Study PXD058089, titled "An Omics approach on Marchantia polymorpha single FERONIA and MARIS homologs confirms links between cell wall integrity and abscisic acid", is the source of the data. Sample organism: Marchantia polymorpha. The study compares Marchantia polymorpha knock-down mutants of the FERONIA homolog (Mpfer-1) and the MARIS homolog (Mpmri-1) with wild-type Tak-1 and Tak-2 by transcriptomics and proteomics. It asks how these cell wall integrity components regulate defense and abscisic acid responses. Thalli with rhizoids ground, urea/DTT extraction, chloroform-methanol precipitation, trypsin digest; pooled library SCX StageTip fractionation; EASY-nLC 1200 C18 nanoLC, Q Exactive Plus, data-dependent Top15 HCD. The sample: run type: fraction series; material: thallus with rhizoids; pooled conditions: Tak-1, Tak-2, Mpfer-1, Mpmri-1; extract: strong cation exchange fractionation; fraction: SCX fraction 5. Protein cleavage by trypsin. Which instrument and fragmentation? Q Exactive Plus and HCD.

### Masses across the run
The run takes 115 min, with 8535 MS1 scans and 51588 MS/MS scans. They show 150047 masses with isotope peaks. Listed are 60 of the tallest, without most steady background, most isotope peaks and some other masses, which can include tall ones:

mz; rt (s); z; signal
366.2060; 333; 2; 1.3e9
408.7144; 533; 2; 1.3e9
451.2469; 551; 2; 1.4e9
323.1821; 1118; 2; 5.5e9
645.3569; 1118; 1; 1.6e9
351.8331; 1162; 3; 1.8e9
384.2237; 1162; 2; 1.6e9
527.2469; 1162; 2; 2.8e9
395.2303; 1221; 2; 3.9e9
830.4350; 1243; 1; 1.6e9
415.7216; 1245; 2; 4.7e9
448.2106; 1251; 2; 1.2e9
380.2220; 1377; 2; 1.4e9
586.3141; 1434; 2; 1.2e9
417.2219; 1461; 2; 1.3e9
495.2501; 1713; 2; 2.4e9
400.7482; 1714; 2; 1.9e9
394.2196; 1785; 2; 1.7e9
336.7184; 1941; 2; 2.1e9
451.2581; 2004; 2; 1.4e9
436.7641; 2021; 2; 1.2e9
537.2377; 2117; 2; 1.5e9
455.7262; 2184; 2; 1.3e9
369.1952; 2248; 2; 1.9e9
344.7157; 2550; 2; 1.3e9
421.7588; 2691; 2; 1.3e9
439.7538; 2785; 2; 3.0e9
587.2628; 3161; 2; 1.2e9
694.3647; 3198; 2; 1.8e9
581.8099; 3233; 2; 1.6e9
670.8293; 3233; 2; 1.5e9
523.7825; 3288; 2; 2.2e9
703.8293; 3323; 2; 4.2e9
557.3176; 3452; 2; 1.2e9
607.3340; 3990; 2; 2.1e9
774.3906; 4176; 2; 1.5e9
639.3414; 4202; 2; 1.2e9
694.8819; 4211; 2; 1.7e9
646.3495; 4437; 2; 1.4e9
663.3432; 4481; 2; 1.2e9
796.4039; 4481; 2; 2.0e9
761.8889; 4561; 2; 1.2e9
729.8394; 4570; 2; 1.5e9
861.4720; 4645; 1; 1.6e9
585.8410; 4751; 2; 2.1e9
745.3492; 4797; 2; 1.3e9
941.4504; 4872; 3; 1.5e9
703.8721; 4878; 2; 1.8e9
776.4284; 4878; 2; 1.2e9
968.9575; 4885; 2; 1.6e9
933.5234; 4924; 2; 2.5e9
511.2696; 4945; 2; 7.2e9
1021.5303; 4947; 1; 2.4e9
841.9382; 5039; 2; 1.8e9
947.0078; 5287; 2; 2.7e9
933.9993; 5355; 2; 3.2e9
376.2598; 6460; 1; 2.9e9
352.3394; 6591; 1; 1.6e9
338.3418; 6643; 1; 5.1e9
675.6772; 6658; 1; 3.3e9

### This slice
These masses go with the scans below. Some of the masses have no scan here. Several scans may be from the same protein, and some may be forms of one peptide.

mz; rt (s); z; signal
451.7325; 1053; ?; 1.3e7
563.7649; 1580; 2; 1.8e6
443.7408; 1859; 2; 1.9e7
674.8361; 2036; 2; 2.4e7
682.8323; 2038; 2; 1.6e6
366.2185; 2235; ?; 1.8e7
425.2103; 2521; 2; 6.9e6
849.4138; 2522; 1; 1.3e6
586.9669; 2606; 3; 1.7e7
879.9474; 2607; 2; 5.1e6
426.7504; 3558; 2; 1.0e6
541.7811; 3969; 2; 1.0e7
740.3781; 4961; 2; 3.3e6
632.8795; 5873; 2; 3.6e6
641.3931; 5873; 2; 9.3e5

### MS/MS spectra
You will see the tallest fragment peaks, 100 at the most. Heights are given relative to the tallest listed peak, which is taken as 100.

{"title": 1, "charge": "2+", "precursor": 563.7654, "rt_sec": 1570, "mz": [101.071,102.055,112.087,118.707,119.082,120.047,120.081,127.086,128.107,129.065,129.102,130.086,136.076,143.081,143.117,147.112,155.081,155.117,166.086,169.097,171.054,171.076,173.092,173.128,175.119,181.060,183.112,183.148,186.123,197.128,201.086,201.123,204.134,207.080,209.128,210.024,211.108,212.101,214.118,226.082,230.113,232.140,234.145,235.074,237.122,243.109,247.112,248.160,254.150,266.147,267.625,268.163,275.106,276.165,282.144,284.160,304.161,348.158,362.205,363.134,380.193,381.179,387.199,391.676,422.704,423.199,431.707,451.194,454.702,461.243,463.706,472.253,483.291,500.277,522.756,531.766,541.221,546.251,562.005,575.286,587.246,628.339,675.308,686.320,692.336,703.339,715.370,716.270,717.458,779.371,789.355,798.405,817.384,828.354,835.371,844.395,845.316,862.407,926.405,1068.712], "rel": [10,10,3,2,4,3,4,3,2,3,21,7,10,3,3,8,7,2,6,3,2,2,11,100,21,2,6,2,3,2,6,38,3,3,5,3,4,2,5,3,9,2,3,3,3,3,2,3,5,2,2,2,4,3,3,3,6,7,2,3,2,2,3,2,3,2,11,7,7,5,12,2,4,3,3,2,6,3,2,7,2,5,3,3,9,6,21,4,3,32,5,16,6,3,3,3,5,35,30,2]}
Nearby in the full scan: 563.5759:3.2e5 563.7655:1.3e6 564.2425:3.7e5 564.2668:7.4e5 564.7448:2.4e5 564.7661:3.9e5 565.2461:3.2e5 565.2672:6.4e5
Marked peaks: 175.119 -> y1 +R, 304.161 -> y2 +E, 451.194 -> y3 +M(+15.99), 692.336 -> y5 +QL, 779.371 -> y6 +S, 926.405 -> y7 +M(+15.99), 463.706 -> y7++, 201.123 -> b2 +TV, 348.158 -> b3 +M(+15.99), 387.199 -> y3-CH4SO, 628.339 -> y5-CH4SO, 675.308 -> y5-NH3, 715.370 -> y6-CH4SO, 381.179 -> y6-H2O++, 862.407 -> y7-CH4SO, 431.707 -> y7-CH4SO++, 454.702 -> y7-H2O++, 183.112 -> b2-H2O, 284.160 -> b3-CH4SO, 173.128 -> a2, 531.766 -> p-CH4SO++, 207.080 -> M(+15.99)S-CO internal, 235.074 -> M(+15.99)S internal, 247.112 -> VM(+15.99) internal, 363.134 -> M(+15.99)SQ internal, 101.071 -> immonium Q, 102.055 -> immonium E, 112.087 -> immonium R-NH3
Sequence: TVM(+15.99)SQLM(+15.99)ER
Reliability: 0.99
Close rivals: none in contention

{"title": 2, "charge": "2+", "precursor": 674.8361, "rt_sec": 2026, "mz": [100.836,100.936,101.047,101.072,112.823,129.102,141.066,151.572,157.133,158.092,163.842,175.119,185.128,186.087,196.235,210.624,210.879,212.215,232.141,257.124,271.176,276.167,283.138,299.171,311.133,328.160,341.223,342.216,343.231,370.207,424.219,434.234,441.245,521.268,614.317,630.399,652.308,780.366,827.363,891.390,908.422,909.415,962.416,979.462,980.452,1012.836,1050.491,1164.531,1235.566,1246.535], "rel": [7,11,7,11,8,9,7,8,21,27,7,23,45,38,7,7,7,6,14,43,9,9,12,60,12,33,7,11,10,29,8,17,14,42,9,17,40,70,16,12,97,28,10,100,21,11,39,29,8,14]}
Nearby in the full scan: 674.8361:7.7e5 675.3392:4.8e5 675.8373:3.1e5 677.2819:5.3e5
Marked peaks: 175.119 -> y1 +R, 276.167 -> y2 +T, 434.234 -> y4 +SA, 521.268 -> y5 +S, 652.308 -> y6 +M, 780.366 -> y7 +Q, 908.422 -> y8 +Q, 979.462 -> y9 +A, 1050.491 -> y10 +A, 1164.531 -> y11 +N, 1235.566 -> y12 +A, 185.128 -> b2 +IA, 299.171 -> b3 +N, 370.207 -> b4 +A, 441.245 -> b5 +A, 158.092 -> y1-NH3, 891.390 -> y8-NH3, 424.219 -> b5-NH3, 157.133 -> a2, 271.176 -> a3, 342.216 -> a4, 186.087 -> AN internal, 257.124 -> QQ internal, 328.160 -> AQQ internal, 101.072 -> immonium Q
Sequence: IANAAQQMSSATR
Reliability: 0.99
Close rivals: none in contention

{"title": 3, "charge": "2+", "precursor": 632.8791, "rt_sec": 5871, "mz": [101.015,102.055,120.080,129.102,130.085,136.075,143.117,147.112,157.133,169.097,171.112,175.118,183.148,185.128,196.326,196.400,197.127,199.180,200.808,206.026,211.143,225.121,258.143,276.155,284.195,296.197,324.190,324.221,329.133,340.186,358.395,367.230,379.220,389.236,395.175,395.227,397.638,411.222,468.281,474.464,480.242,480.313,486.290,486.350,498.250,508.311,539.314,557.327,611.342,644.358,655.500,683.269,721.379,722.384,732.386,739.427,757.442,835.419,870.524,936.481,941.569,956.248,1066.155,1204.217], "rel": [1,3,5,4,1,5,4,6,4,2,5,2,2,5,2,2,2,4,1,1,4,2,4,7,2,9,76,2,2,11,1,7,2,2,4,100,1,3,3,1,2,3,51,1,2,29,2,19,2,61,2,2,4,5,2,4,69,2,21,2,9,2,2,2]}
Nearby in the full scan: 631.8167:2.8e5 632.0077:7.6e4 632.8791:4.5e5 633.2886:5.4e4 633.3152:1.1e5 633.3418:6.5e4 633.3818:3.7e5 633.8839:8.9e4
Marked peaks: 147.112 -> y1 +K, 276.155 -> y2 +E, 389.236 -> y3 +L, 486.290 -> y4 +P, 557.327 -> y5 +A, 644.358 -> y6 +S, 757.442 -> y7 +L, 379.220 -> y7++, 870.524 -> y8 +L, 941.569 -> y9 +A, 225.121 -> b2 +(-17.03)-QI, 324.190 -> b3 +V, 395.227 -> b4 +A, 508.311 -> b5 +L, 129.102 -> y1-H2O, 130.085 -> y1-NH3, 258.143 -> y2-H2O, 468.281 -> y4-H2O, 539.314 -> y5-H2O, 739.427 -> y7-H2O, 197.127 -> a2, 296.197 -> a3, 367.230 -> a4, 480.313 -> a5, 143.117 -> VA-CO internal, 157.133 -> AL-CO internal, 169.097 -> AP internal, 171.112 -> VA internal, 183.148 -> PL-CO internal, 185.128 -> AL internal, 211.143 -> PL internal, 284.195 -> IVA internal, 340.186 -> PLE internal, 411.222 -> APLE internal, 102.055 -> immonium E
Sequence: (-17.03)-QIVALLSAPLEK
Reliability: 0.99
Close rivals: none in contention

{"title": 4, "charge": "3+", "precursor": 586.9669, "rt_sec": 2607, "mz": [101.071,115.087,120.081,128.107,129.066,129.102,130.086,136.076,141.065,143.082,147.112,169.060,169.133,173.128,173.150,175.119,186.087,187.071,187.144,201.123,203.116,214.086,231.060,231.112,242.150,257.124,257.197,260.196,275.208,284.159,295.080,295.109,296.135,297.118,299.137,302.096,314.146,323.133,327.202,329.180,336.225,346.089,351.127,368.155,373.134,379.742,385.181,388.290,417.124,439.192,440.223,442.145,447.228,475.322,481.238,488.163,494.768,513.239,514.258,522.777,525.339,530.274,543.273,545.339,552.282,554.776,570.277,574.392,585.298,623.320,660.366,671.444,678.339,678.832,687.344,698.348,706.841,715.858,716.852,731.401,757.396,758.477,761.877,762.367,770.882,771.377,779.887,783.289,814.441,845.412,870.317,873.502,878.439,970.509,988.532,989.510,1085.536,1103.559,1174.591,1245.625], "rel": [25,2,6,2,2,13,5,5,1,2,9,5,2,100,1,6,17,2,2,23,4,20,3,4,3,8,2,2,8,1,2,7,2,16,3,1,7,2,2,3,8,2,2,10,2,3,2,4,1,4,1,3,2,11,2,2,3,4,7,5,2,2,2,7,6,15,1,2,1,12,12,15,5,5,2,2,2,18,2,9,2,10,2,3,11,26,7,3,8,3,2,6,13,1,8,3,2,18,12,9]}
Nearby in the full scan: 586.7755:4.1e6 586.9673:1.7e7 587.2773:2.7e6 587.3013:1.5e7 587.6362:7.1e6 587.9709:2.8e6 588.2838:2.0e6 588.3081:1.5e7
Marked peaks: 147.112 -> y1 +K, 275.208 -> y2 +K, 388.290 -> y3 +L, 475.322 -> y4 +S, 574.392 -> y5 +V, 671.444 -> y6 +P, 336.225 -> y6++, 758.477 -> y7 +S, 379.742 -> y7++, 873.502 -> y8 +D, 988.532 -> y9 +D, 494.768 -> y9++, 1103.559 -> y10 +D, 552.282 -> y10++, 1174.591 -> y11 +A, 1245.625 -> y12 +A, 623.320 -> y12++, 687.344 -> y13++ +Q, 715.858 -> y14++ +G, 779.887 -> y15++ +Q, 201.123 -> b2 +SL, 329.180 -> b3 +Q, 514.258 -> b5 +GQ, 585.298 -> b6 +A, 129.102 -> y1-H2O, 130.086 -> y1-NH3, 257.197 -> y2-H2O, 970.509 -> y9-H2O, 1085.536 -> y10-H2O, 543.273 -> y10-H2O++, 678.339 -> y13-H2O++, 678.832 -> y13-NH3++, 770.882 -> y15-H2O++, 173.128 -> a2, 115.087 -> AA-CO internal, 143.082 -> AA internal, 186.087 -> QG internal, 187.071 -> AD internal, 231.060 -> DD internal, 242.150 -> LQ internal, 257.124 -> GQA internal, 284.159 -> SPV internal, 302.096 -> ADD internal, 314.146 -> QGQ internal, 346.089 -> DDD internal, 373.134 -> AADD internal, 385.181 -> QGQA internal, 417.124 -> ADDD internal, 525.339 -> PVSLK internal, 101.071 -> immonium Q
Sequence: SLQGQAADDDSPVSLKK
Reliability: 0.99
Close rivals: none in contention

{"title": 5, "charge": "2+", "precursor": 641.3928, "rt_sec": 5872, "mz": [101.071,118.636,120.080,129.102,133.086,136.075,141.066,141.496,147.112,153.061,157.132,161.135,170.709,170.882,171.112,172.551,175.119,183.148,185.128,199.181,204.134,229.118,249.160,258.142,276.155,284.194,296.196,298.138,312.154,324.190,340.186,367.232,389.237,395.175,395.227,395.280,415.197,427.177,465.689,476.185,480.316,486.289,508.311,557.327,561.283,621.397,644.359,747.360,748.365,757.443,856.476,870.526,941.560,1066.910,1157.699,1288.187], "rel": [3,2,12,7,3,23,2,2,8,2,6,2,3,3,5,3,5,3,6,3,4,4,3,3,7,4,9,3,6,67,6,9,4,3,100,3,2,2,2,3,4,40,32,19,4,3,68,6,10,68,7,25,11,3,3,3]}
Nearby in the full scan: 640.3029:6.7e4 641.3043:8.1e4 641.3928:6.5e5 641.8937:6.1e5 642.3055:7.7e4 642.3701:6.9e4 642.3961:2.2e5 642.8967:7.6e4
Relative to scan 3, the neutral mass is about 17.03 Da heavier. Shared peaks include that scan's y2, y3, y4, y5, y6, y7, y8 and y9.
Marked peaks: 147.112 -> y1 +K, 276.155 -> y2 +E, 389.237 -> y3 +L, 486.289 -> y4 +P, 557.327 -> y5 +A, 644.359 -> y6 +S, 757.443 -> y7 +L, 870.526 -> y8 +L, 941.560 -> y9 +A, 129.102 -> y1-H2O, 258.142 -> y2-H2O, 324.190 -> b3-NH3, 395.227 -> b4-NH3, 508.311 -> b5-NH3, 621.397 -> b6-NH3, 101.071 -> a1, 157.132 -> AL-CO internal, 171.112 -> VA internal, 185.128 -> AL internal, 284.194 -> IVA internal, 340.186 -> PLE internal
Sequence: QIVALLSAPLEK
Reliability: 0.99
Close rivals: none in contention

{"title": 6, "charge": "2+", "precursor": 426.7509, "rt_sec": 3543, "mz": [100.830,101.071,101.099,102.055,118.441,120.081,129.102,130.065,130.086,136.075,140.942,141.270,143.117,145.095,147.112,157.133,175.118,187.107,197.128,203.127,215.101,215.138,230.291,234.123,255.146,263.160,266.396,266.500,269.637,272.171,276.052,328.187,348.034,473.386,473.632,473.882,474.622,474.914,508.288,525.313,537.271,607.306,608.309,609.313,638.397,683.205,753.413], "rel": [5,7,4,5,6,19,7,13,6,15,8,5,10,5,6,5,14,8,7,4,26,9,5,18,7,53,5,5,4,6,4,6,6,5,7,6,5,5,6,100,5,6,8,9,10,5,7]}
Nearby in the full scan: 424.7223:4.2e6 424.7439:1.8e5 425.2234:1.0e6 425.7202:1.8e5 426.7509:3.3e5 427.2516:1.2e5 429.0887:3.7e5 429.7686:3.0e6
Marked peaks: 175.118 -> y1 +R, 272.171 -> y2 +P, 525.313 -> y5 +PGV, 263.160 -> y5++, 638.397 -> y6 +L, 215.101 -> b2 +VD, 328.187 -> b3 +L, 255.146 -> y2-NH3, 508.288 -> y5-NH3, 187.107 -> a2, 197.128 -> VP internal
Sequence: VDLPGVPR
Reliability: 0.98
Close rivals: none in contention

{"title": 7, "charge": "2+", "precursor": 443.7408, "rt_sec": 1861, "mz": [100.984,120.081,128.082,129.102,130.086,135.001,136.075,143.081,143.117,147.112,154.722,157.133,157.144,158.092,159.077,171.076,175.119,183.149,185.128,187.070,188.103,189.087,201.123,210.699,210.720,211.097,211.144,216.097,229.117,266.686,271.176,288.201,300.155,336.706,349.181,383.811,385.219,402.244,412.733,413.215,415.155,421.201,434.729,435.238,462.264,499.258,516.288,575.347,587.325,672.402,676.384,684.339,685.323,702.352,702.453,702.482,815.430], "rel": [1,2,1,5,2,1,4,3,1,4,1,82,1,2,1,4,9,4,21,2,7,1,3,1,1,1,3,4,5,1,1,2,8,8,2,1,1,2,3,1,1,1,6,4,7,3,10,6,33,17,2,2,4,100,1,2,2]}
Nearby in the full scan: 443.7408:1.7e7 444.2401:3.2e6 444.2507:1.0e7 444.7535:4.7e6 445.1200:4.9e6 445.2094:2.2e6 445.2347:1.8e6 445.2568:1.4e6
Marked peaks: 175.119 -> y1 +R, 288.201 -> y2 +L, 402.244 -> y3 +N, 516.288 -> y4 +N, 587.325 -> y5 +A, 702.352 -> y6 +D, 815.430 -> y7 +L, 185.128 -> b2 +AL, 300.155 -> b3 +D, 158.092 -> y1-NH3, 271.176 -> y2-NH3, 385.219 -> y3-NH3, 499.258 -> y4-NH3, 684.339 -> y6-H2O, 685.323 -> y6-NH3, 157.133 -> a2, 159.077 -> DA-CO internal, 187.070 -> DA internal, 201.123 -> LD-CO internal, 229.117 -> LD internal, 413.215 -> ANNL internal, 415.155 -> DANN internal
Sequence: ALDANNLR
Reliability: 0.99
Close rivals: none in contention
Probably co-isolated: NTPLISSR (2+), giving 216.097 -> b2, 349.181 -> y3, 462.264 -> y4, 575.347 -> y5, 672.402 -> y6

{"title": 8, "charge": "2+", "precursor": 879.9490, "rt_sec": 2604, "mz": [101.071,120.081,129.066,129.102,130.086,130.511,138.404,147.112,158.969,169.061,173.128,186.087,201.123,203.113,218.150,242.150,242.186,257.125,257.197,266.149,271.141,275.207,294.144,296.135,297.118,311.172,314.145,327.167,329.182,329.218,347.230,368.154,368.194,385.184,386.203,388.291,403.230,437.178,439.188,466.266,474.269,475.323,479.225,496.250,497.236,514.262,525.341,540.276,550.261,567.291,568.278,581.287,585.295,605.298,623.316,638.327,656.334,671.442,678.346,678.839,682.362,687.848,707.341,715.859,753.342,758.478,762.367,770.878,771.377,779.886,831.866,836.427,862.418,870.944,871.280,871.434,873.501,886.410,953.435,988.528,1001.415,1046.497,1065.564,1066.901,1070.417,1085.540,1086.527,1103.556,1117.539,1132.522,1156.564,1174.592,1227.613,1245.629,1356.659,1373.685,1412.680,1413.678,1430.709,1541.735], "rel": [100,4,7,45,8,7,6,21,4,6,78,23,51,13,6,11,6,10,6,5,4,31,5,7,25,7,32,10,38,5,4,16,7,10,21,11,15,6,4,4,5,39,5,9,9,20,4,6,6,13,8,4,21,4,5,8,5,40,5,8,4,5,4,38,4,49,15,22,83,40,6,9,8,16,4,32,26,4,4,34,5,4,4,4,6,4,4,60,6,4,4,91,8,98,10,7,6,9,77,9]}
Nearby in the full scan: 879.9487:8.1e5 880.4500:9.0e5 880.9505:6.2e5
The same neutral mass as scan 4, in a different charge state and at about the same time. The peaks in common include that scan's y8, y9, y10, y11, y12, y12++, y14++ and y15++.
Marked peaks: 147.112 -> y1 +K, 275.207 -> y2 +K, 388.291 -> y3 +L, 475.323 -> y4 +S, 671.442 -> y6 +PV, 758.478 -> y7 +S, 873.501 -> y8 +D, 988.528 -> y9 +D, 1103.556 -> y10 +D, 1174.592 -> y11 +A, 1245.629 -> y12 +A, 623.316 -> y12++, 1373.685 -> y13 +Q, 1430.709 -> y14 +G, 715.859 -> y14++, 779.886 -> y15++ +Q, 836.427 -> y16++ +L, 201.123 -> b2 +SL, 329.182 -> b3 +Q, 386.203 -> b4 +G, 514.262 -> b5 +Q, 585.295 -> b6 +A, 656.334 -> b7 +A, 1001.415 -> b10 +DDD, 129.102 -> y1-H2O, 130.086 -> y1-NH3, 257.197 -> y2-H2O, 1085.540 -> y10-H2O, 1086.527 -> y10-NH3, 1227.613 -> y12-H2O, 1356.659 -> y13-NH3, 678.346 -> y13-H2O++, 678.839 -> y13-NH3++, 1413.678 -> y14-NH3, 707.341 -> y14-NH3++, 1541.735 -> y15-NH3, 770.878 -> y15-H2O++, 311.172 -> b3-H2O, 368.194 -> b4-H2O, 496.250 -> b5-H2O, 497.236 -> b5-NH3, 567.291 -> b6-H2O, 638.327 -> b7-H2O, 173.128 -> a2, 870.944 -> p-H2O++, 871.434 -> p-NH3++, 186.087 -> QG internal, 242.150 -> LQ internal, 242.186 -> LK internal, 257.125 -> GQA internal, 271.141 -> QAA internal, 314.145 -> QGQ internal, 329.218 -> SLK internal, 385.184 -> QGQA internal, 525.341 -> PVSLK internal, 101.071 -> immonium Q
Sequence: SLQGQAADDDSPVSLKK
Reliability: 0.99
Close rivals: none in contention

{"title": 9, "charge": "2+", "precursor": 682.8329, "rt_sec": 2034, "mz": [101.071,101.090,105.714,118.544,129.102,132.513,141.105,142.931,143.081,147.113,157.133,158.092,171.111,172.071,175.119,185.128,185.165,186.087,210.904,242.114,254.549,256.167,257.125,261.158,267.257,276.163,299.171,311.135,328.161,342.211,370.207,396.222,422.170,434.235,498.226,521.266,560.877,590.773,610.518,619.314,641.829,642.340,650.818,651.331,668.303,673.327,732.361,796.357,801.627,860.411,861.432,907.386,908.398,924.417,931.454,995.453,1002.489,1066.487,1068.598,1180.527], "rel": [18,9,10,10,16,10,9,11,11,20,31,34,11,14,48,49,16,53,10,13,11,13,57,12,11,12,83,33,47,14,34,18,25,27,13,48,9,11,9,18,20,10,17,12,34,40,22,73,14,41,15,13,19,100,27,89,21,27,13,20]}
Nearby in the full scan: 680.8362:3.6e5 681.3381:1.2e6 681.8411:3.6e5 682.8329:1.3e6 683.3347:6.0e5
Compared with scan 2, this peptide measures about 15.99 Da heavier. Recurring here: scan 2's b2, b3, b4, y1, y2, y4 and y5. Shifted by that mass: that scan's y6 to 668.303, y7 to 796.357, y8 to 924.417, y9 to 995.453, y10 to 1066.487.
Marked peaks: 175.119 -> y1 +R, 276.163 -> y2 +T, 434.235 -> y4 +SA, 521.266 -> y5 +S, 668.303 -> y6 +M(+15.99), 796.357 -> y7 +Q, 924.417 -> y8 +Q, 995.453 -> y9 +A, 498.226 -> y9++, 1066.487 -> y10 +A, 1180.527 -> y11 +N, 590.773 -> y11++, 185.128 -> b2 +IA, 299.171 -> b3 +N, 370.207 -> b4 +A, 158.092 -> y1-NH3, 732.361 -> y7-CH4SO, 907.386 -> y8-NH3, 931.454 -> y9-CH4SO, 1002.489 -> y10-CH4SO, 157.133 -> a2, 342.211 -> a4, 143.081 -> AA internal, 186.087 -> AN internal, 257.125 -> QQ internal, 328.161 -> AQQ internal, 101.071 -> immonium Q
Sequence: IANAAQQM(+15.99)SSATR
Reliability: 0.99
Close rivals: none in contention

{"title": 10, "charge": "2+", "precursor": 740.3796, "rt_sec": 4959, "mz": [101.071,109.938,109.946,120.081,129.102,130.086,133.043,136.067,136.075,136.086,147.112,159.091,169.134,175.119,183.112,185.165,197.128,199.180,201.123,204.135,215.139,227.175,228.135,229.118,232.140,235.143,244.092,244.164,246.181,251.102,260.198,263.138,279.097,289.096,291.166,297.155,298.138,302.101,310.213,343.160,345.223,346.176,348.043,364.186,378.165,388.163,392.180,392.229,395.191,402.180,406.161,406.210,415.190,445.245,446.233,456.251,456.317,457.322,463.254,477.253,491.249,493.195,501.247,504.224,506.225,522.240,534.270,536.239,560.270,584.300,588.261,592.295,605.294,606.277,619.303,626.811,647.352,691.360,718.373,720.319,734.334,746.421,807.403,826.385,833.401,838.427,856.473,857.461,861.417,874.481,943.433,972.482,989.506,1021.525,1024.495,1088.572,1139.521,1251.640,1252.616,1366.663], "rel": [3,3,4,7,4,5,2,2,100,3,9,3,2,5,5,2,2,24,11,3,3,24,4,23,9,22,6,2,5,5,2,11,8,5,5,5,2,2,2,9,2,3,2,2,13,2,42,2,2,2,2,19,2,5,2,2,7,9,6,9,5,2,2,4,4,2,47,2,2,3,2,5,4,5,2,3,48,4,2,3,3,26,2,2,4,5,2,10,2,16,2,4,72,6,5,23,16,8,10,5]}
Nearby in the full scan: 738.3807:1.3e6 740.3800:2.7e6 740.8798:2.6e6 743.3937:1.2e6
Marked peaks: 147.112 -> y1 +K, 246.181 -> y2 +V, 406.210 -> y3 +C(+57.02), 477.253 -> y4 +A, 534.270 -> y5 +G, 647.352 -> y6 +L, 746.421 -> y7 +V, 874.481 -> y8 +Q, 989.506 -> y9 +D, 1088.572 -> y10 +V, 1251.640 -> y11 +Y, 1366.663 -> y12 +D, 229.118 -> b2 +LD, 392.180 -> b3 +Y, 491.249 -> b4 +V, 606.277 -> b5 +D, 734.334 -> b6 +Q, 833.401 -> b7 +V, 129.102 -> y1-H2O, 130.086 -> y1-NH3, 857.461 -> y8-NH3, 972.482 -> y9-NH3, 588.261 -> b5-H2O, 201.123 -> a2, 364.186 -> a3, 463.254 -> a4, 228.135 -> QV internal, 235.143 -> YV-CO internal, 244.092 -> DQ internal, 251.102 -> DY-CO internal, 263.138 -> YV internal, 279.097 -> DY internal, 289.096 -> GAC(+57.02) internal, 343.160 -> VDQ internal, 378.165 -> DYV internal, 388.163 -> GAC(+57.02)V internal, 402.180 -> LGAC(+57.02) internal, 493.195 -> DYVD internal, 506.225 -> YVDQ internal, 101.071 -> immonium Q, 133.043 -> immonium C(cam), 136.075 -> immonium Y
Sequence: LDYVDQVLGAC(+57.02)VK
Reliability: 0.99
Close rivals: none in contention

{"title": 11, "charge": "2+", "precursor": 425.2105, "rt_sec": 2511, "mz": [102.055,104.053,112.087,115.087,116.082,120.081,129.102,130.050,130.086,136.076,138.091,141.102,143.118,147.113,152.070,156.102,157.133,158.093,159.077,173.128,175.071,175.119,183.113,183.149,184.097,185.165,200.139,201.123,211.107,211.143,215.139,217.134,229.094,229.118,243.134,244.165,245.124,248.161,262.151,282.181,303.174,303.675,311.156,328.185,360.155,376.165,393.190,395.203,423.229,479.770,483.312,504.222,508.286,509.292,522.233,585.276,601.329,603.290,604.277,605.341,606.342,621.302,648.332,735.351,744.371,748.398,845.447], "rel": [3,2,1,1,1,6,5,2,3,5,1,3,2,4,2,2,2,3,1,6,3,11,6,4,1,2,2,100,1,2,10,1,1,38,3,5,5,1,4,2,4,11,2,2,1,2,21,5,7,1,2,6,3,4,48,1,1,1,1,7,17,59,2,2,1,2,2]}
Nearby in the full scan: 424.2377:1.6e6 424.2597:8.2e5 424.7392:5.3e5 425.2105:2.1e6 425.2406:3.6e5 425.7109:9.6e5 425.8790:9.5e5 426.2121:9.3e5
Marked peaks: 175.119 -> y1 +R, 262.151 -> y2 +S, 393.190 -> y3 +M, 522.233 -> y4 +E, 621.302 -> y5 +V, 311.156 -> y5++, 229.118 -> b2 +DL, 328.185 -> b3 +V, 158.093 -> y1-NH3, 245.124 -> y2-NH3, 376.165 -> y3-NH3, 504.222 -> y4-H2O, 603.290 -> y5-H2O, 604.277 -> y5-NH3, 211.107 -> b2-H2O, 201.123 -> a2, 360.155 -> VEM internal, 102.055 -> immonium E, 104.053 -> immonium M, 112.087 -> immonium R-NH3
Sequence: DLVEMSR
Reliability: 0.85
Close rivals: none in contention

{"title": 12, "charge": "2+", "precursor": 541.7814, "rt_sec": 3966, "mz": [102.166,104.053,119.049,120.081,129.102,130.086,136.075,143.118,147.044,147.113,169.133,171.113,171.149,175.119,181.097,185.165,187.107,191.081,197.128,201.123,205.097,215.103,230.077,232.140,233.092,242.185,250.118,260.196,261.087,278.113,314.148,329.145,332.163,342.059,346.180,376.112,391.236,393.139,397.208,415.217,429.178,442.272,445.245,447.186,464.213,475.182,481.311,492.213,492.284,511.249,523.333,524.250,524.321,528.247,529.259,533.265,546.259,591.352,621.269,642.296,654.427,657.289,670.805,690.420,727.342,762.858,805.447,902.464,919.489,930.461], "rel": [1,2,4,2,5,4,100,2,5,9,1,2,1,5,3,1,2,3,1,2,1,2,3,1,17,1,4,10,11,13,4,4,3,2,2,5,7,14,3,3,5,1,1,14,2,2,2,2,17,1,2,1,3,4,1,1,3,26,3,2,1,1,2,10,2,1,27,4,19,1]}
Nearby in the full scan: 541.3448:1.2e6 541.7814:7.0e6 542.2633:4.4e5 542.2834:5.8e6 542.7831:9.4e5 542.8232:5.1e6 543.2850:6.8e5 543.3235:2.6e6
Marked peaks: 147.113 -> y1 +K, 260.196 -> y2 +L, 391.236 -> y3 +M, 492.284 -> y4 +T, 591.352 -> y5 +V, 690.420 -> y6 +V, 805.447 -> y7 +D, 919.489 -> y8 +N, 278.113 -> b2 +YN, 393.139 -> b3 +D, 492.213 -> b4 +V, 129.102 -> y1-H2O, 130.086 -> y1-NH3, 242.185 -> y2-H2O, 902.464 -> y8-NH3, 261.087 -> b2-NH3, 376.112 -> b3-NH3, 475.182 -> b4-NH3, 250.118 -> a2, 464.213 -> a4, 533.265 -> p-NH3++, 187.107 -> DV-CO internal, 201.123 -> VT internal, 215.103 -> DV internal, 230.077 -> ND internal, 329.145 -> NDV internal, 332.163 -> VTM internal, 346.180 -> TML internal, 415.217 -> DVVT internal, 445.245 -> VTML internal, 104.053 -> immonium M, 136.075 -> immonium Y
Sequence: YNDVVTMLK
Reliability: 0.99
Close rivals: none in contention

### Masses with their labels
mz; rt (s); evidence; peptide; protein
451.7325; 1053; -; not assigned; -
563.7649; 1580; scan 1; TVM(+15.99)SQLM(+15.99)ER; Vacuolar protein sorting-associated protein 35 (A0AAF6B2X3)
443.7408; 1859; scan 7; ALDANNLR; Vacuolar protein sorting-associated protein 35 (A0AAF6B2X3)
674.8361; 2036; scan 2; IANAAQQMSSATR; Vacuolar protein sorting-associated protein 35 (A0AAF6B2X3)
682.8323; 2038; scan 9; IANAAQQM(+15.99)SSATR; Vacuolar protein sorting-associated protein 35 (A0AAF6B2X3)
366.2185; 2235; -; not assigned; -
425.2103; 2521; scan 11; DLVEMSR; Vacuolar protein sorting-associated protein 35 (A0AAF6B2X3)
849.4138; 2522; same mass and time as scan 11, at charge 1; DLVEMSR; Vacuolar protein sorting-associated protein 35 (A0AAF6B2X3)
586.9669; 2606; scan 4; SLQGQAADDDSPVSLKK; Vacuolar protein sorting-associated protein 35 (A0AAF6B2X3)
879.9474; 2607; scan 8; SLQGQAADDDSPVSLKK; Vacuolar protein sorting-associated protein 35 (A0AAF6B2X3)
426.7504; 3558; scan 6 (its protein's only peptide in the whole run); VDLPGVPR; WD repeat-containing protein 74 (A0A176WGD3) (rests on one peptide)
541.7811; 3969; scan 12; YNDVVTMLK; Vacuolar protein sorting-associated protein 35 (A0AAF6B2X3)
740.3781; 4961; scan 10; LDYVDQVLGAC(+57.02)VK; Vacuolar protein sorting-associated protein 35 (A0AAF6B2X3)
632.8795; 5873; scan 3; (-17.03)-QIVALLSAPLEK; Vacuolar protein sorting-associated protein 35 (A0AAF6B2X3)
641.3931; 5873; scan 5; QIVALLSAPLEK; Vacuolar protein sorting-associated protein 35 (A0AAF6B2X3)

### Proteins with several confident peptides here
- Scans 1, 2, 3, 4, 5, 7, 8, 9, 10, 11 and 12: 8 peptides of Vacuolar protein sorting-associated protein 35 (Mp_3g20440, A0AAF6B2X3). These scans cover residues 35-42, 134-140, 298-306, 368-380, 396-416, 542-558 and 697-709 of its 793 residues.